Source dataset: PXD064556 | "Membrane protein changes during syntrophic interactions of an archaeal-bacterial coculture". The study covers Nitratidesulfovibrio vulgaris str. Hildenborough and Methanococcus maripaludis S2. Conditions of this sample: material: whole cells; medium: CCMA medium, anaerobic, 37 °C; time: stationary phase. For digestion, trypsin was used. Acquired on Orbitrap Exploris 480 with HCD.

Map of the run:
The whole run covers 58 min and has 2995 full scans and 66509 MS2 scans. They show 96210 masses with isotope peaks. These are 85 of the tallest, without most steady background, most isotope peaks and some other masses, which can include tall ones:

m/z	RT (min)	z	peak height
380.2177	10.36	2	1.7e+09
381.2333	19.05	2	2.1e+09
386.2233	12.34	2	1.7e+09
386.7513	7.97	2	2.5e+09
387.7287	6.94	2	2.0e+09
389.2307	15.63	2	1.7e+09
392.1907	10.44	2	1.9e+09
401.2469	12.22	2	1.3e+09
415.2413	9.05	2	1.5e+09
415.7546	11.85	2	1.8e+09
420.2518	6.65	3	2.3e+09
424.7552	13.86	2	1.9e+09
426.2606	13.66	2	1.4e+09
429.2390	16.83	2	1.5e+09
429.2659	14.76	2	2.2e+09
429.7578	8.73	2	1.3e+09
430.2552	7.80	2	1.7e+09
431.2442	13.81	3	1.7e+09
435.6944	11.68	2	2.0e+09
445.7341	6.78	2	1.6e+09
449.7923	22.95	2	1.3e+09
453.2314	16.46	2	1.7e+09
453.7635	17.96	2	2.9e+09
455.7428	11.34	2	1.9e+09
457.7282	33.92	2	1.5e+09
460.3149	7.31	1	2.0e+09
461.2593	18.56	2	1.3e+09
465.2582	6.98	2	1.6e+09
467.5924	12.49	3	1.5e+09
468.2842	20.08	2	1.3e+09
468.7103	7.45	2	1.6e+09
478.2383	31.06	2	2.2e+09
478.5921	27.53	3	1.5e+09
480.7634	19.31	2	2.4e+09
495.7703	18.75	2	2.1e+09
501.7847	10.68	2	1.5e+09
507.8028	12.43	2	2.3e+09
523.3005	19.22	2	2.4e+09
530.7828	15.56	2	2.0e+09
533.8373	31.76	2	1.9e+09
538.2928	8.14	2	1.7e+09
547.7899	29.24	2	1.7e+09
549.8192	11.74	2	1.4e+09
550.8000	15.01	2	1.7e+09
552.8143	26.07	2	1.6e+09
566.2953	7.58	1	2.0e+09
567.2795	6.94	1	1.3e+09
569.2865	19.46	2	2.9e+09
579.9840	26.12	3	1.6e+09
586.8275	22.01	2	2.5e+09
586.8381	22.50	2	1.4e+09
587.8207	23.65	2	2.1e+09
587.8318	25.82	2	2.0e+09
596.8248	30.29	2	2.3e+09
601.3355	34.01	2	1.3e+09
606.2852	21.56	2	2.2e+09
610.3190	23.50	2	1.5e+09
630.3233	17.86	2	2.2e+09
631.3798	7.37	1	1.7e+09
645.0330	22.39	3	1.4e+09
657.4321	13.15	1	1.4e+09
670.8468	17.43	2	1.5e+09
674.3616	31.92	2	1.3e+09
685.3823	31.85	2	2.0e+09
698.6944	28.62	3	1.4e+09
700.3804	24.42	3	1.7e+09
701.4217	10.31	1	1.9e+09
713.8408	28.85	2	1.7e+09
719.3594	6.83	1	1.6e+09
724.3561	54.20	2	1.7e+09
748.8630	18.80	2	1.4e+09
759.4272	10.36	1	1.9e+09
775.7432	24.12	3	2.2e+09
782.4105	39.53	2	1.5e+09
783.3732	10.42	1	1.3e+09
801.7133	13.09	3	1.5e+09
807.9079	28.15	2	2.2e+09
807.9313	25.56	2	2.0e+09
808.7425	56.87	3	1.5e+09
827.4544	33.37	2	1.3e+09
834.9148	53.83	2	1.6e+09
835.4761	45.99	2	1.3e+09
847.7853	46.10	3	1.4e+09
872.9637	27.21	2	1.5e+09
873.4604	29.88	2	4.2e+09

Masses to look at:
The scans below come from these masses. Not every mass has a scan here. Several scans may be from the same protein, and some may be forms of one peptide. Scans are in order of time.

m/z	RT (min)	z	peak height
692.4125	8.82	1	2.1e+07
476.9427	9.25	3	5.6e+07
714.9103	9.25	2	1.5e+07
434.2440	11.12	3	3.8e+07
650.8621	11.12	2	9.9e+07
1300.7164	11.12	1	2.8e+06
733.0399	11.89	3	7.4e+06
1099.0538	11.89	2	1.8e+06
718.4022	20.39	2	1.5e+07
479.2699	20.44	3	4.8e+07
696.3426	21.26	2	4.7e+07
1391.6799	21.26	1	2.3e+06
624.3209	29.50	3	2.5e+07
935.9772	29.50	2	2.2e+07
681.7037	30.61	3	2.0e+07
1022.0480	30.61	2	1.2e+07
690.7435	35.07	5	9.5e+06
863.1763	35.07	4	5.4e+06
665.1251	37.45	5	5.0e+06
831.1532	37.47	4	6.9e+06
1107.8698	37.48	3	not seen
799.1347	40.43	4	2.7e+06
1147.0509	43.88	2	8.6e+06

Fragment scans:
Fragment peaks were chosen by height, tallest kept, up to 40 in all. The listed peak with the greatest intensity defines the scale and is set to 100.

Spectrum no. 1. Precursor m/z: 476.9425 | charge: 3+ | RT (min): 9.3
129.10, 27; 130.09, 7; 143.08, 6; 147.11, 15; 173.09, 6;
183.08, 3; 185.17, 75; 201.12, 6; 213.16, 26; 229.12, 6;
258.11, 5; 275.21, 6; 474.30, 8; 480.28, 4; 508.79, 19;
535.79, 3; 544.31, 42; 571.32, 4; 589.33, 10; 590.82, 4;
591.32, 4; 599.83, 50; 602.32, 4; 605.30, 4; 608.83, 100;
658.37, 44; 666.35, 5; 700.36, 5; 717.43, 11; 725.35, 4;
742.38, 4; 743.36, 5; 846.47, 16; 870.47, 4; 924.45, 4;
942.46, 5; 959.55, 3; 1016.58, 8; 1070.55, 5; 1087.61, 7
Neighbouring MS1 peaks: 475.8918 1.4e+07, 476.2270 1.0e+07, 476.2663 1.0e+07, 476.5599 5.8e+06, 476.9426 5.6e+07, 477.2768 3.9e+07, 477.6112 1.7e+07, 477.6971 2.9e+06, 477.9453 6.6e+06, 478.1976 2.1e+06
Fragment annotation:
y1-18: 129.10
y1-17: 130.09
y1: 147.11
a2: 185.17
internal VE-28: 201.12
b2: 213.16
internal VE: 229.12
internal EAG: 258.11
y2: 275.21
y4: 474.30
y9(2+): 508.79
y10(2+): 544.31
y5-18: 571.32
y5: 589.33
y11-18(2+): 599.83
y11(2+): 608.83
y12(2+): 658.37
y6: 717.43
y7: 846.47
y8: 959.55
y9: 1016.58
y10: 1087.61
Proposed peptides:
1. LVEAGLEKDQAKK	0.99

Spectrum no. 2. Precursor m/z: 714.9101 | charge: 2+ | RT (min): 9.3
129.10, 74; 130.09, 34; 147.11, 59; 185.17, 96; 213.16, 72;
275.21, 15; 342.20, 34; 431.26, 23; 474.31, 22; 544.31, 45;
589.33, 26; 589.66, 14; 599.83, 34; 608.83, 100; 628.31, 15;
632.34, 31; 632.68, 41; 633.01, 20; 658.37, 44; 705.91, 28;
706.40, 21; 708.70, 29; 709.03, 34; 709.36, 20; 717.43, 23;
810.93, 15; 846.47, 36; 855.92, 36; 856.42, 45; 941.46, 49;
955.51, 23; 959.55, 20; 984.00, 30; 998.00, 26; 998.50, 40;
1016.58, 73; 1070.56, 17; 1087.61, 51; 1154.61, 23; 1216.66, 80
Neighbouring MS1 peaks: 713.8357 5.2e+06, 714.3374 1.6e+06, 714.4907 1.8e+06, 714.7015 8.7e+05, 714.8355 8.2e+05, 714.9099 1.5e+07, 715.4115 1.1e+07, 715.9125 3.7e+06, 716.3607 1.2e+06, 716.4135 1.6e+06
The same neutral mass as scan 1, in a different charge state and at about the same time. The peaks in common include that scan's y6, y7, y8, y9, y10, y10(2+), y11(2+) and y12(2+).
Fragment annotation:
y1-18: 129.10
y1-17: 130.09
y1: 147.11
a2: 185.17
b2: 213.16
y2: 275.21
b3: 342.20
y4: 474.31
y10(2+): 544.31
y5: 589.33
y11-18(2+): 599.83
y11(2+): 608.83
y12(2+): 658.37
prec-18(2+): 705.91
prec-17(2+): 706.40
y6: 717.43
y7: 846.47
b9: 955.51
y8: 959.55
y9: 1016.58
y10: 1087.61
b11: 1154.61
y11: 1216.66
Proposed peptides:
1. LVEAGLEKDQAKK	0.99

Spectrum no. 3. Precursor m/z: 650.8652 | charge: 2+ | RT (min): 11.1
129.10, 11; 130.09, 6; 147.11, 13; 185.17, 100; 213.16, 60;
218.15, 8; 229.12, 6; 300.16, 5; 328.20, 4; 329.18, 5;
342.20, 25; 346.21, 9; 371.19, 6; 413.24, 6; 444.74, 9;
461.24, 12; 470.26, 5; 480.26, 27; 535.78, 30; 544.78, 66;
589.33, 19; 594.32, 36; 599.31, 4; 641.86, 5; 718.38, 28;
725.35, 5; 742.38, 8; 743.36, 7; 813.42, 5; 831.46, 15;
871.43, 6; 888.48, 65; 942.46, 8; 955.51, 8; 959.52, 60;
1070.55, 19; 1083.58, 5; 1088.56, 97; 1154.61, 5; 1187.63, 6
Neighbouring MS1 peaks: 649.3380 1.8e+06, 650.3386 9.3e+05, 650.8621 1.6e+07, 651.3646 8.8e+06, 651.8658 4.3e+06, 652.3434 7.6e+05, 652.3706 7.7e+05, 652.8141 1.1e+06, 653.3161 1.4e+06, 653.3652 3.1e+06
Against scan 2, the neutral mass is about 128.09 Da lighter. The peaks in common include that scan's b2, b3, b9, b11 and y1. Moved by the same mass: scan 2's y4 to 346.21 (y3 here), y5 to 461.24 (y4 here), y6 to 589.33 (y5 here), y7 to 718.38 (y6 here), y8 to 831.46 (y7 here).
Fragment annotation:
y1-18: 129.10
y1-17: 130.09
y1: 147.11
a2: 185.17
b2: 213.16
y2: 218.15
internal VE: 229.12
internal VEA: 300.16
y3-18: 328.20
y3-17: 329.18
b3: 342.20
y3: 346.21
internal EAGL: 371.19
b4: 413.24
y8(2+): 444.74
y4: 461.24
b5: 470.26
y9(2+): 480.26
y10-18(2+): 535.78
y10(2+): 544.78
y5: 589.33
y11(2+): 594.32
prec-18(2+): 641.86
y6: 718.38
y7: 831.46
y8: 888.48
b9: 955.51
y9: 959.52
y10-18: 1070.55
b10: 1083.58
y10: 1088.56
b11: 1154.61
y11: 1187.63
Proposed peptides:
1. LVEAGLEKDQAK	0.99

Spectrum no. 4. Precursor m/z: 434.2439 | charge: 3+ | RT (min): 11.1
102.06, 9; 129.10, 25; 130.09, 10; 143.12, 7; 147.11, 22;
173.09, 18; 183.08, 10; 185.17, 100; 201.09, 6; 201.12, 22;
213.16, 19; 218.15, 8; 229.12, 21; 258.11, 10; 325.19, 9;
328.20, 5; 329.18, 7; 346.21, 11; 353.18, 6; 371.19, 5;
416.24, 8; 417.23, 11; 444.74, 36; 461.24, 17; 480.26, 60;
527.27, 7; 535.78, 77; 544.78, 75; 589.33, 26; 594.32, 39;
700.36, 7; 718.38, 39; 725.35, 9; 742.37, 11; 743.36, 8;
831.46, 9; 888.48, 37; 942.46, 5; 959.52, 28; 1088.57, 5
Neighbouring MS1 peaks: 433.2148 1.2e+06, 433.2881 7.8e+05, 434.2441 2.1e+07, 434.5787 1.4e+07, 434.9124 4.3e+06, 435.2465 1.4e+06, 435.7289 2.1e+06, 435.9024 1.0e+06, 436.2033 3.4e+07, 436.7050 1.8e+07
Same neutral mass as scan 3, at another charge and at about the same time. Recurring here: scan 3's y7, y8, y8(2+), y9, y9(2+), y10, y10(2+) and y11(2+).
Fragment annotation:
Imm-E: 102.06
y1-18: 129.10
y1-17: 130.09
y1: 147.11
internal EA-28: 173.09
internal EA-18: 183.08
a2: 185.17
internal EA: 201.09
y2-17: 201.12
b2: 213.16
y2: 218.15
internal VE: 229.12
internal EAG: 258.11
y3-18: 328.20
y3-17: 329.18
y3: 346.21
internal EAGL: 371.19
y7(2+): 416.24
y8(2+): 444.74
y4: 461.24
y9(2+): 480.26
y10-18(2+): 535.78
y10(2+): 544.78
y5: 589.33
y11(2+): 594.32
y6-18: 700.36
y6: 718.38
y7: 831.46
y8: 888.48
y9: 959.52
y10: 1088.57
Proposed peptides:
1. LVEAGLEKDQAK	0.99

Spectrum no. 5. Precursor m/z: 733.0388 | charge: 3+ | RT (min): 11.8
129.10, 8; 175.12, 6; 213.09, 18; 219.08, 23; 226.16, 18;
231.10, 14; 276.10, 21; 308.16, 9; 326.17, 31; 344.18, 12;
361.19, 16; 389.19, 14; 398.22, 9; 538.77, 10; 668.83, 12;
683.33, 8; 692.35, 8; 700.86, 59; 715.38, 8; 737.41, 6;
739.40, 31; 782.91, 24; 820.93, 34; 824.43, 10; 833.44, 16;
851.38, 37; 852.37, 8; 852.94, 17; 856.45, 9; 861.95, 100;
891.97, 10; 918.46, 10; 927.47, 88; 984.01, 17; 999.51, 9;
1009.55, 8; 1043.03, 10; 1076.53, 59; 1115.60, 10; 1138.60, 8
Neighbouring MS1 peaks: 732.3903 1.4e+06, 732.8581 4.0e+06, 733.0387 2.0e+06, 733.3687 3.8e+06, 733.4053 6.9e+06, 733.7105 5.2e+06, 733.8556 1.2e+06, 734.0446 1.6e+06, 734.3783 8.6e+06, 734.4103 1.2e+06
Fragment annotation:
y1-18: 129.10
b2-18: 213.09
b2: 231.10
b3-18: 326.17
b3: 344.18
y3: 398.22
y6: 737.41
y13(2+): 739.40
y14(2+): 782.91
y7: 824.43
y15(2+): 833.44
y16-18(2+): 852.94
y16(2+): 861.95
y17-18(2+): 918.46
y17(2+): 927.47
y18(2+): 984.01
y9: 1009.55
y10: 1138.60
Proposed peptides:
1. ETIMGTSPEIEGKSPNKHNK	0.99

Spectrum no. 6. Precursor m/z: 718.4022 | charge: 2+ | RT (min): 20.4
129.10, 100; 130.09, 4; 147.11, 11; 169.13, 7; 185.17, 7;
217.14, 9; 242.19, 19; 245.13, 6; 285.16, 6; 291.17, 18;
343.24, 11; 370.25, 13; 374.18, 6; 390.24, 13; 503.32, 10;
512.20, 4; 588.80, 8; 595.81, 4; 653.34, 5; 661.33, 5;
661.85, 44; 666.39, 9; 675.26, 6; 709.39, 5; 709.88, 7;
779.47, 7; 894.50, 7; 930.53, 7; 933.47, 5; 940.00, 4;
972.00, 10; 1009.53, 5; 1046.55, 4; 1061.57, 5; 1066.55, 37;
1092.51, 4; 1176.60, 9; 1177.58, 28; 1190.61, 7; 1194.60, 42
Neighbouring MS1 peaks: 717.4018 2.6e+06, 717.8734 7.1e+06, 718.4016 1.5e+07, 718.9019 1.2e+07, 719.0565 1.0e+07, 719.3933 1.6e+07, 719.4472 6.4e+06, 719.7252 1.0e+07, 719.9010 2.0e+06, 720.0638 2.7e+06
Fragment annotation:
y1-18: 129.10
y1-17: 130.09
y1: 147.11
b2: 242.19
y3: 291.17
b3: 370.25
y4: 390.24
y5: 503.32
y11-18(2+): 588.80
y12-17(2+): 653.34
y12(2+): 661.85
y6: 666.39
prec-18(2+): 709.39
prec-17(2+): 709.88
y7: 779.47
y8: 894.50
b8: 933.47
y9: 1009.53
b9: 1046.55
y10: 1066.55
y11-18: 1176.60
y11-17: 1177.58
y11: 1194.60
Proposed peptides:
1. IKQGDDLYLVGSK	0.99

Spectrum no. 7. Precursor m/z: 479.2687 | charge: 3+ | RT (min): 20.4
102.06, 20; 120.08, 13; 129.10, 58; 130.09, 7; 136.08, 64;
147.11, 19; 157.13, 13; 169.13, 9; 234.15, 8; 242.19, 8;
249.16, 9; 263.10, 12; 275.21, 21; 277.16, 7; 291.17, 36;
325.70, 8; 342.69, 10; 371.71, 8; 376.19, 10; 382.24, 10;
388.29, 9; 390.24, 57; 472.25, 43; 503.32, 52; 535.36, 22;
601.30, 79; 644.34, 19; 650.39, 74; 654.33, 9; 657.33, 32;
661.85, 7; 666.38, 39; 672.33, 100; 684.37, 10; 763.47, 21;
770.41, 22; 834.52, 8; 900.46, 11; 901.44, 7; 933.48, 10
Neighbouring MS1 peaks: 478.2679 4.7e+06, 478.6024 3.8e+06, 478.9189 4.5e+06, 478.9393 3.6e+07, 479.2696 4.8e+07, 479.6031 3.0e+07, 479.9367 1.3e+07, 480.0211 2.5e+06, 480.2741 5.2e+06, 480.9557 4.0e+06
Same neutral mass as scan 6, at another charge and at about the same time. The peaks in common include that scan's b2, b8, y1, y3, y4, y5, y6 and y12(2+).
Fragment annotation:
y1-18: 129.10
y1-17: 130.09
Imm-Y: 136.08
y1: 147.11
y2: 234.15
b2: 242.19
y3: 291.17
y4: 390.24
y5: 503.32
b6: 657.33
y12(2+): 661.85
y6: 666.38
b7: 770.41
b8: 933.48
Proposed peptides:
1. IKQGDDLYLVGSK	0.99

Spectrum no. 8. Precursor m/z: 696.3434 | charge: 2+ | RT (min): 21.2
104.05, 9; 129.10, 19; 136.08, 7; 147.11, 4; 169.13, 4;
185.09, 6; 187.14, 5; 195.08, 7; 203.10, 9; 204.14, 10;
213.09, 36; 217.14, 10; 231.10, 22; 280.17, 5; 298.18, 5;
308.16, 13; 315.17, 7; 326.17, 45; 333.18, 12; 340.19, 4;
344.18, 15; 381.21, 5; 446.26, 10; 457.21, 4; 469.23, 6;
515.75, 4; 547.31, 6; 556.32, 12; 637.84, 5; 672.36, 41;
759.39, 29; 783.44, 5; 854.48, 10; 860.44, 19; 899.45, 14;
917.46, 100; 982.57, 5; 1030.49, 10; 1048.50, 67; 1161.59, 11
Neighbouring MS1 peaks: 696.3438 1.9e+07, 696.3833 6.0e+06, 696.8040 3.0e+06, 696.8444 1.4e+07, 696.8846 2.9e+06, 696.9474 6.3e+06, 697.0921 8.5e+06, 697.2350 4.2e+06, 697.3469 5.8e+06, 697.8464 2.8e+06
Against scan 5, the neutral mass is about 805.42 Da lighter. Recurring here: that scan's b2 and b3. Shifted by that mass: scan 5's y10 to 333.18 (y3 here).
Fragment annotation:
Imm-M: 104.05
y1-18: 129.10
y1: 147.11
internal SP: 185.09
a2: 203.10
y2: 204.14
b2-18: 213.09
b2: 231.10
y3-18: 315.17
b3-18: 326.17
y3: 333.18
internal PEI: 340.19
b3: 344.18
y4: 446.26
b4-18: 457.21
internal PEIE: 469.23
y10-18(2+): 515.75
y6: 672.36
y7: 759.39
y8: 860.44
y9-18: 899.45
y9: 917.46
y10-18: 1030.49
y10: 1048.50
y11: 1161.59
Proposed peptides:
1. ETIMGTSPEIEGK	0.99

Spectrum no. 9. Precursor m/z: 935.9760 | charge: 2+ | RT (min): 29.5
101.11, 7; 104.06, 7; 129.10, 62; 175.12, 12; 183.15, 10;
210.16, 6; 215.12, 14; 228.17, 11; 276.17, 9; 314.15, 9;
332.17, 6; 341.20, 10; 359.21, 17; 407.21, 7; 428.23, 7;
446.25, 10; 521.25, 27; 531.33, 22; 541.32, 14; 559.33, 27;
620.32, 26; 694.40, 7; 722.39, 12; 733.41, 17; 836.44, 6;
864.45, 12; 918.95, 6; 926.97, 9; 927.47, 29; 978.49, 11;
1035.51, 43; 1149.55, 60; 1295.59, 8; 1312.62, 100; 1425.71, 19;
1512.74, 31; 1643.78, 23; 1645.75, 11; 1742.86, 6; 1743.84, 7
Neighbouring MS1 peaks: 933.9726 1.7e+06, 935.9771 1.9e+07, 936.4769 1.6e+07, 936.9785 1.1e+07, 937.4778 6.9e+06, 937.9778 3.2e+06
Fragment annotation:
a1: 101.11
y1: 175.12
b2-18: 210.16
b2: 228.17
y2: 276.17
internal MSI-18: 314.15
internal MSI: 332.17
b3-18: 341.20
b3: 359.21
y3: 407.21
b4-18: 428.23
b4: 446.25
y4: 521.25
a5: 531.33
b5-18: 541.32
b5: 559.33
y5: 620.32
a6: 694.40
b6: 722.39
y6: 733.41
b7: 836.44
y7: 864.45
prec-18(2+): 926.97
prec-17(2+): 927.47
y8: 978.49
y9: 1035.51
y10: 1149.55
y11-17: 1295.59
y11: 1312.62
y12: 1425.71
y13: 1512.74
y14: 1643.78
Proposed peptides:
1. KVMSIYNGNMIVNMTR	0.99

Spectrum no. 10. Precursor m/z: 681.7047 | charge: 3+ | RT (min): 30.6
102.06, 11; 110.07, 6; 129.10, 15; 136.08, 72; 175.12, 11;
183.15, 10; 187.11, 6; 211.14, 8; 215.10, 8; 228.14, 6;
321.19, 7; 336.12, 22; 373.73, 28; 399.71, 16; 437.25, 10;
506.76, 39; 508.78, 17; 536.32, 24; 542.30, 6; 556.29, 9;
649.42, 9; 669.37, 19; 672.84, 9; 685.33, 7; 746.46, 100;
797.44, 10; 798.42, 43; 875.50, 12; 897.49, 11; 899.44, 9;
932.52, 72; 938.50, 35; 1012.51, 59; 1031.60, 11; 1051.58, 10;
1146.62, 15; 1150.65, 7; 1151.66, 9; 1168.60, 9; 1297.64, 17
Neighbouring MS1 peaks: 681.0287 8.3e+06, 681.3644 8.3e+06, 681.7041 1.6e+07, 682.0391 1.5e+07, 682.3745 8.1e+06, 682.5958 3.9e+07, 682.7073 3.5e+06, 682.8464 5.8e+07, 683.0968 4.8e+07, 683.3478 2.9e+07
Fragment annotation:
Imm-E: 102.06
Imm-Y: 136.08
y1: 175.12
internal PI-28: 183.15
internal VD-28: 187.11
internal PI: 211.14
internal VD: 215.10
internal GGI: 228.14
y6(2+): 373.73
b8(2+): 399.71
y3: 437.25
b10(2+): 506.76
y4: 536.32
b6: 556.29
b7: 669.37
y6: 746.46
b8: 798.42
y7: 875.50
b9: 897.49
y8: 932.52
b10: 1012.51
y9: 1031.60
y10: 1146.62
b12: 1168.60
b13: 1297.64
Proposed peptides:
1. IGRDGGIEVDVGEPIVVYR	0.99

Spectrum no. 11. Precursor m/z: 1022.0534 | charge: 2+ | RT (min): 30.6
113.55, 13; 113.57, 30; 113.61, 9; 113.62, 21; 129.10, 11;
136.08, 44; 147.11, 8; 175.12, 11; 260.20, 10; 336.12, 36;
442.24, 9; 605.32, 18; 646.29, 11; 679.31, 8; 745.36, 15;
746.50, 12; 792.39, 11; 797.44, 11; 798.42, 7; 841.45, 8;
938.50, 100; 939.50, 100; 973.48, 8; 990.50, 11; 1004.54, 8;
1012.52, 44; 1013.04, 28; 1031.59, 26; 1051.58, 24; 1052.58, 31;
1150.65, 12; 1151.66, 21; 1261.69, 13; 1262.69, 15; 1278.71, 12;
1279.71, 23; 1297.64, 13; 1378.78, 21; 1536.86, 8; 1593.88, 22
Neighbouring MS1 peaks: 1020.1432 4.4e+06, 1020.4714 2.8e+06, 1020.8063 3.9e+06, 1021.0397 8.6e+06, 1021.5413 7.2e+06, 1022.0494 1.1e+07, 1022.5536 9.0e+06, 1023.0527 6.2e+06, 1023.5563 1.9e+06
Same neutral mass as scan 10, in a different charge state and at about the same time. Recurring here: that scan's b8, b10, b13, y1 and y9.
Fragment annotation:
Imm-Y: 136.08
y1: 175.12
b4: 442.24
b8: 798.42
b10: 1012.52
prec-18(2+): 1013.04
y9: 1031.59
b13: 1297.64
Proposed peptides:
1. IGRDGGIEVDVGEPIVVYR	0.90
Probable co-eluting peptide: GDYLGGTVQVIPHVTDEIK (2+), giving y1 147.11, y2 260.20, b3 336.12, y5 605.32, y7 841.45, y8 938.50, y9 1051.58, y10 1150.65, y11 1278.71

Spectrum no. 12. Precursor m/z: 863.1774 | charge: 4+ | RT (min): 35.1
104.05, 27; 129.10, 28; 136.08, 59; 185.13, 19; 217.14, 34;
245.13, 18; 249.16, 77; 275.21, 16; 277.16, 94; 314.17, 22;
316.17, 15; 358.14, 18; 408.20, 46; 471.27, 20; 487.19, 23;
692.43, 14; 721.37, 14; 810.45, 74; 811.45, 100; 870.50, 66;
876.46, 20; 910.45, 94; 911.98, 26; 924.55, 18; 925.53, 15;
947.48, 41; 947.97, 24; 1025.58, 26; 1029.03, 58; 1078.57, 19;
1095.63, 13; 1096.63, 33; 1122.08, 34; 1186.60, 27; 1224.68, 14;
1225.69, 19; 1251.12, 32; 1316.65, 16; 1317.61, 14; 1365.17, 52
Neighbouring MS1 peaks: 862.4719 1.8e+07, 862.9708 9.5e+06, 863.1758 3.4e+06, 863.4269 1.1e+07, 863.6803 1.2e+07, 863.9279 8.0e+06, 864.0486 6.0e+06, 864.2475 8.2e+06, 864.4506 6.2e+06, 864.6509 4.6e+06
Fragment annotation:
Imm-M: 104.05
y1-18: 129.10
Imm-Y: 136.08
internal IA: 185.13
internal MI-28: 217.14
internal MI: 245.13
a2: 249.16
y2: 275.21
b2: 277.16
internal IAE: 314.17
internal EPM: 358.14
b3: 408.20
internal EPME: 487.19
b6: 721.37
y6: 810.45
y14(2+): 876.46
y23(3+): 910.45
y15(2+): 911.98
y16(2+): 947.48
y17(2+): 1029.03
y18(2+): 1078.57
y19(2+): 1122.08
y20(2+): 1186.60
y21(2+): 1251.12
y22(2+): 1316.65
y23(2+): 1365.17
Proposed peptides:
1. LYMIAEPMEESVYAAYVEGKLHDEDYKKK	0.99

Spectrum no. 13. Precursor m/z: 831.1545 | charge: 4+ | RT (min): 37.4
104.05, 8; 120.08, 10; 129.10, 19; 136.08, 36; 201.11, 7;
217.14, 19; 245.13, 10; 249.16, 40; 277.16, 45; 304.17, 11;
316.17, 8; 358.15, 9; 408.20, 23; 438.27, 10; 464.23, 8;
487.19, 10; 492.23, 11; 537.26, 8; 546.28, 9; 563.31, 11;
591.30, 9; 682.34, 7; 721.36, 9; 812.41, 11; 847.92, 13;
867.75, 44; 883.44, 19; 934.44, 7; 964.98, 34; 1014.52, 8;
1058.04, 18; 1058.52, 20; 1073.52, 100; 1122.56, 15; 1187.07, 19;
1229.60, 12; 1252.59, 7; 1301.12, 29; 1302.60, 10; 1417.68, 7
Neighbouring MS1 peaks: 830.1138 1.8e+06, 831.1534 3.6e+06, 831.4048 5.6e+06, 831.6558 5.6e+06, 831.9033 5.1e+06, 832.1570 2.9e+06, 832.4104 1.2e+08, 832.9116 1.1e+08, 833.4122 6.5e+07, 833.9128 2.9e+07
Relative to scan 12, the neutral mass is about 128.09 Da lighter. Shared peaks include that scan's b2, b3 and b6. Moved by the same mass, divided by the ion's charge: scan 12's y14(2+) to 812.41 (y13(2+) here), y15(2+) to 847.92 (y14(2+) here), y16(2+) to 883.44 (y15(2+) here), y17(2+) to 964.98 (y16(2+) here), y18(2+) to 1014.52 (y17(2+) here).
Fragment annotation:
Imm-M: 104.05
y1-18: 129.10
Imm-Y: 136.08
internal MI-28: 217.14
internal MI: 245.13
a2: 249.16
b2: 277.16
internal MIA: 316.17
internal EPM: 358.15
b3: 408.20
y3: 438.27
internal EPME: 487.19
y5: 682.34
b6: 721.36
y13(2+): 812.41
y14(2+): 847.92
y22(3+): 867.75
y15(2+): 883.44
y7: 934.44
y16(2+): 964.98
y17(2+): 1014.52
y18(2+): 1058.04
y19(2+): 1122.56
y20(2+): 1187.07
y21(2+): 1252.59
y22(2+): 1301.12
Proposed peptides:
1. LYMIAEPMEESVYAAYVEGKLHDEDYKK	0.99

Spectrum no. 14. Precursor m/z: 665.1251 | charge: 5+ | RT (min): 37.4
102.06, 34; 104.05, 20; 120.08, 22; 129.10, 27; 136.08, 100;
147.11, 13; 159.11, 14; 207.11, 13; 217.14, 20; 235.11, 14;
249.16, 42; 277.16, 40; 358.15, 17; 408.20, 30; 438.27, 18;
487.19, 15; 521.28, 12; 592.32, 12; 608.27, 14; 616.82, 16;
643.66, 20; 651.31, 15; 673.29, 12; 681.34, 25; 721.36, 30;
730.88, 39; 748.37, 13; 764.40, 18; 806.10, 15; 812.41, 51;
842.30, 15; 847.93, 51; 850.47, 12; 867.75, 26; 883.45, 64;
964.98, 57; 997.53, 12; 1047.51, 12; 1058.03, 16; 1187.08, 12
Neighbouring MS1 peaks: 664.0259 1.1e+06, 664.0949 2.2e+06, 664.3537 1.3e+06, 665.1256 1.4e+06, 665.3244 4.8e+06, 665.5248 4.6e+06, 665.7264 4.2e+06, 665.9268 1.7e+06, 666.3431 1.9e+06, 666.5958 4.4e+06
Same neutral mass as scan 13, in a different charge state and at about the same time. The peaks in common include that scan's y3, y13(2+), y14(2+), y15(2+), y16(2+), y18(2+), y20(2+) and y22(3+).
Fragment annotation:
Imm-E: 102.06
Imm-M: 104.05
y1-18: 129.10
Imm-Y: 136.08
y1: 147.11
internal YA-28: 207.11
internal YA: 235.11
a2: 249.16
b2: 277.16
internal EPM: 358.15
b3: 408.20
y3: 438.27
internal EPME: 487.19
b4: 521.28
b5: 592.32
y10(2+): 616.82
y16(3+): 643.66
internal PMEESV: 673.29
y11(2+): 681.34
b6: 721.36
y12(2+): 730.88
y13(2+): 812.41
y14(2+): 847.93
y22(3+): 867.75
y15(2+): 883.45
y16(2+): 964.98
y8: 1047.51
y18(2+): 1058.03
y20(2+): 1187.08
Proposed peptides:
1. LYMIAEPMEESVYAAYVEGKLHDEDYKK	0.99

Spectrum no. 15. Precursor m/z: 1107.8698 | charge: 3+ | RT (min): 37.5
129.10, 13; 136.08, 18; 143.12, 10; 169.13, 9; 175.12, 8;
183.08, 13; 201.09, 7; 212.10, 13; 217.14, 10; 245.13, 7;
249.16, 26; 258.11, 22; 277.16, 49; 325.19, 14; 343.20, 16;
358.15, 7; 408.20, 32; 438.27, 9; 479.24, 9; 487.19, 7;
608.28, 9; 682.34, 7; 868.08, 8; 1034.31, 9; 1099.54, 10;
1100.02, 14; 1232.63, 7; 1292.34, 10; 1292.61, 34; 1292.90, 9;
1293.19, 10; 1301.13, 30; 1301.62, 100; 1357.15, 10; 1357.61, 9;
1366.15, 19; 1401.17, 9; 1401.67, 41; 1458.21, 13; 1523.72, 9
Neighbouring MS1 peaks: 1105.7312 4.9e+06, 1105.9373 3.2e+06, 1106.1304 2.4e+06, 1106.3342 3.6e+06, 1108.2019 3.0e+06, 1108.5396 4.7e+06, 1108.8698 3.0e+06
The same neutral mass as scan 13, at another charge and at about the same time. Recurring here: scan 13's b2, b3, y3, y5 and y22(2+).
Fragment annotation:
y1-18: 129.10
Imm-Y: 136.08
a2: 249.16
b2: 277.16
b3: 408.20
y3: 438.27
internal YMIA: 479.24
internal EPME: 487.19
y5: 682.34
y10: 1232.63
y22-17(2+): 1292.61
y22(2+): 1301.13
y24(2+): 1401.17
Proposed peptides:
1. LYMIAEPMEESVYAAYVEGKLHDEDYKK	0.90

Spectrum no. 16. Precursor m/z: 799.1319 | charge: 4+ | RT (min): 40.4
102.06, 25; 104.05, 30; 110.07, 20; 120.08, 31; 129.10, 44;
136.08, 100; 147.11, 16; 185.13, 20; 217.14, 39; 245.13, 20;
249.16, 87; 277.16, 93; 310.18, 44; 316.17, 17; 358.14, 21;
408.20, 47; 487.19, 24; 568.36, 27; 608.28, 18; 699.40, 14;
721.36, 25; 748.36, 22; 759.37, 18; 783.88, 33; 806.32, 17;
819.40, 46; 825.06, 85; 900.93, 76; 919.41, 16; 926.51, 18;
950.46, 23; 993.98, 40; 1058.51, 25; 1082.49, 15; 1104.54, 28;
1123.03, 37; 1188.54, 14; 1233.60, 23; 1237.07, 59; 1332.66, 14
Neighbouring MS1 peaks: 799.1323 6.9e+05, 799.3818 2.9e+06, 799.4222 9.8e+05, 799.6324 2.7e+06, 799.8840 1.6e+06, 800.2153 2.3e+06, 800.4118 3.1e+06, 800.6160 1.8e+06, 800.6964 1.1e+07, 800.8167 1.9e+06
Against scan 15, this peptide measures about 128.09 Da lighter. Shared peaks include that scan's b2 and b3. Shifted by that mass, divided by the ion's charge: scan 15's y3 to 310.18 (y2 here), y10 to 1104.54 (y9 here), y22(2+) to 1237.07 (y21(2+) here).
Fragment annotation:
Imm-E: 102.06
Imm-M: 104.05
Imm-H: 110.07
y1-18: 129.10
Imm-Y: 136.08
y1: 147.11
internal IA: 185.13
internal MI-28: 217.14
internal MI: 245.13
a2: 249.16
b2: 277.16
y2: 310.18
internal MIA: 316.17
internal EPM: 358.14
b3: 408.20
internal EPME: 487.19
b6: 721.36
y12(2+): 748.36
y13(2+): 783.88
y6: 806.32
y14(2+): 819.40
y21(3+): 825.06
y15(2+): 900.93
y7: 919.41
y16(2+): 950.46
y17(2+): 993.98
y18(2+): 1058.51
y9: 1104.54
y19(2+): 1123.03
y20(2+): 1188.54
y21(2+): 1237.07
y11: 1332.66
Proposed peptides:
1. LYMIAEPMEESVYAAYVEGKLHDEDYK	0.99

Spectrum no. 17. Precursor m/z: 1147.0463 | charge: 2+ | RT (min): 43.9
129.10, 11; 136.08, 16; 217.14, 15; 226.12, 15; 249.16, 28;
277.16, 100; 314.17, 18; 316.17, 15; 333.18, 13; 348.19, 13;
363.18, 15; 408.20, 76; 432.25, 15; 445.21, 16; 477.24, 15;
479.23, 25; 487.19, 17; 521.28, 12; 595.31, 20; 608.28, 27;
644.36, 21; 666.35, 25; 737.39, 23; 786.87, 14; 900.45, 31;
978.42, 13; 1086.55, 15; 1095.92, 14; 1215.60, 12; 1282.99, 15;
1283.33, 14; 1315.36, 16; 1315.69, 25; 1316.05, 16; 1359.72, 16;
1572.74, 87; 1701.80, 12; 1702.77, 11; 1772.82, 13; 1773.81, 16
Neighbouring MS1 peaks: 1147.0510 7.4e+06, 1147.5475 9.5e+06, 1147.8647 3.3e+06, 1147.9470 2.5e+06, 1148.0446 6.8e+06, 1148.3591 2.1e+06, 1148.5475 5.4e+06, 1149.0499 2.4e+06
Against scan 16, the neutral mass is about 900.42 Da lighter. Shared peaks include scan 16's b2 and b3. Moved by the same mass, divided by the ion's charge: that scan's y11 to 432.25 (y4 here), y21(2+) to 786.87 (y14(2+) here).
Fragment annotation:
y1-18: 129.10
Imm-Y: 136.08
a2: 249.16
b2: 277.16
internal IAE: 314.17
internal MIA: 316.17
y3: 333.18
b3: 408.20
y4: 432.25
internal MIAE: 445.21
internal YMIA: 479.23
internal EPME: 487.19
b4: 521.28
y5: 595.31
y6: 666.35
y7: 737.39
y14(2+): 786.87
y8: 900.45
y10: 1086.55
y11: 1215.60
y14: 1572.74
y15: 1701.80
y16: 1772.82
y16 isotope: 1773.81
Proposed peptides:
1. LYMIAEPMEESVYAAYVEGK	0.99

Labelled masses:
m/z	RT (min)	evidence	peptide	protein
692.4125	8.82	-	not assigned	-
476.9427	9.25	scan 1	LVEAGLEKDQAKK	fusA
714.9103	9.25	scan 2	LVEAGLEKDQAKK	fusA
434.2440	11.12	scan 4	LVEAGLEKDQAK	fusA
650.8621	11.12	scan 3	LVEAGLEKDQAK	fusA
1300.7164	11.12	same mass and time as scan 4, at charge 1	LVEAGLEKDQAK	fusA
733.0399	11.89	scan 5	ETIMGTSPEIEGKSPNKHNK	fusA
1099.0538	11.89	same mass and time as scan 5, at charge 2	ETIMGTSPEIEGKSPNKHNK	fusA
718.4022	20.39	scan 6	IKQGDDLYLVGSK	fusA
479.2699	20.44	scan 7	IKQGDDLYLVGSK	fusA
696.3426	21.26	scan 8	ETIMGTSPEIEGK	fusA
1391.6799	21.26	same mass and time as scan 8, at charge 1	ETIMGTSPEIEGK	fusA
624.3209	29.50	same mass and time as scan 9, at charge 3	KVMSIYNGNMIVNMTR	fusA
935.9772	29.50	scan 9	KVMSIYNGNMIVNMTR	fusA
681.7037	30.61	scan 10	IGRDGGIEVDVGEPIVVYR	fusA
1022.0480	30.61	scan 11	IGRDGGIEVDVGEPIVVYR	fusA
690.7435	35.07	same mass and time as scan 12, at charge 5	LYMIAEPMEESVYAAYVEGKLHDEDYKKK	fusA
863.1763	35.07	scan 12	LYMIAEPMEESVYAAYVEGKLHDEDYKKK	fusA
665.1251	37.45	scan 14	LYMIAEPMEESVYAAYVEGKLHDEDYKK	fusA
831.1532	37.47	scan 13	LYMIAEPMEESVYAAYVEGKLHDEDYKK	fusA
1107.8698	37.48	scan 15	LYMIAEPMEESVYAAYVEGKLHDEDYKK	fusA
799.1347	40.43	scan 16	LYMIAEPMEESVYAAYVEGKLHDEDYK	fusA
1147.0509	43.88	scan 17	LYMIAEPMEESVYAAYVEGK	fusA

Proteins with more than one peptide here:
- Scans 1, 2, 3, 4, 5, 6, 7, 8, 9, 10, 11, 12, 13, 14, 15, 16 and 17: 11 peptides of Elongation factor 2 (fusA, Q6LXI2, Methanococcus maripaludis). These scans cover residues 318-330, 452-519 and 528-555 of its 727 residues.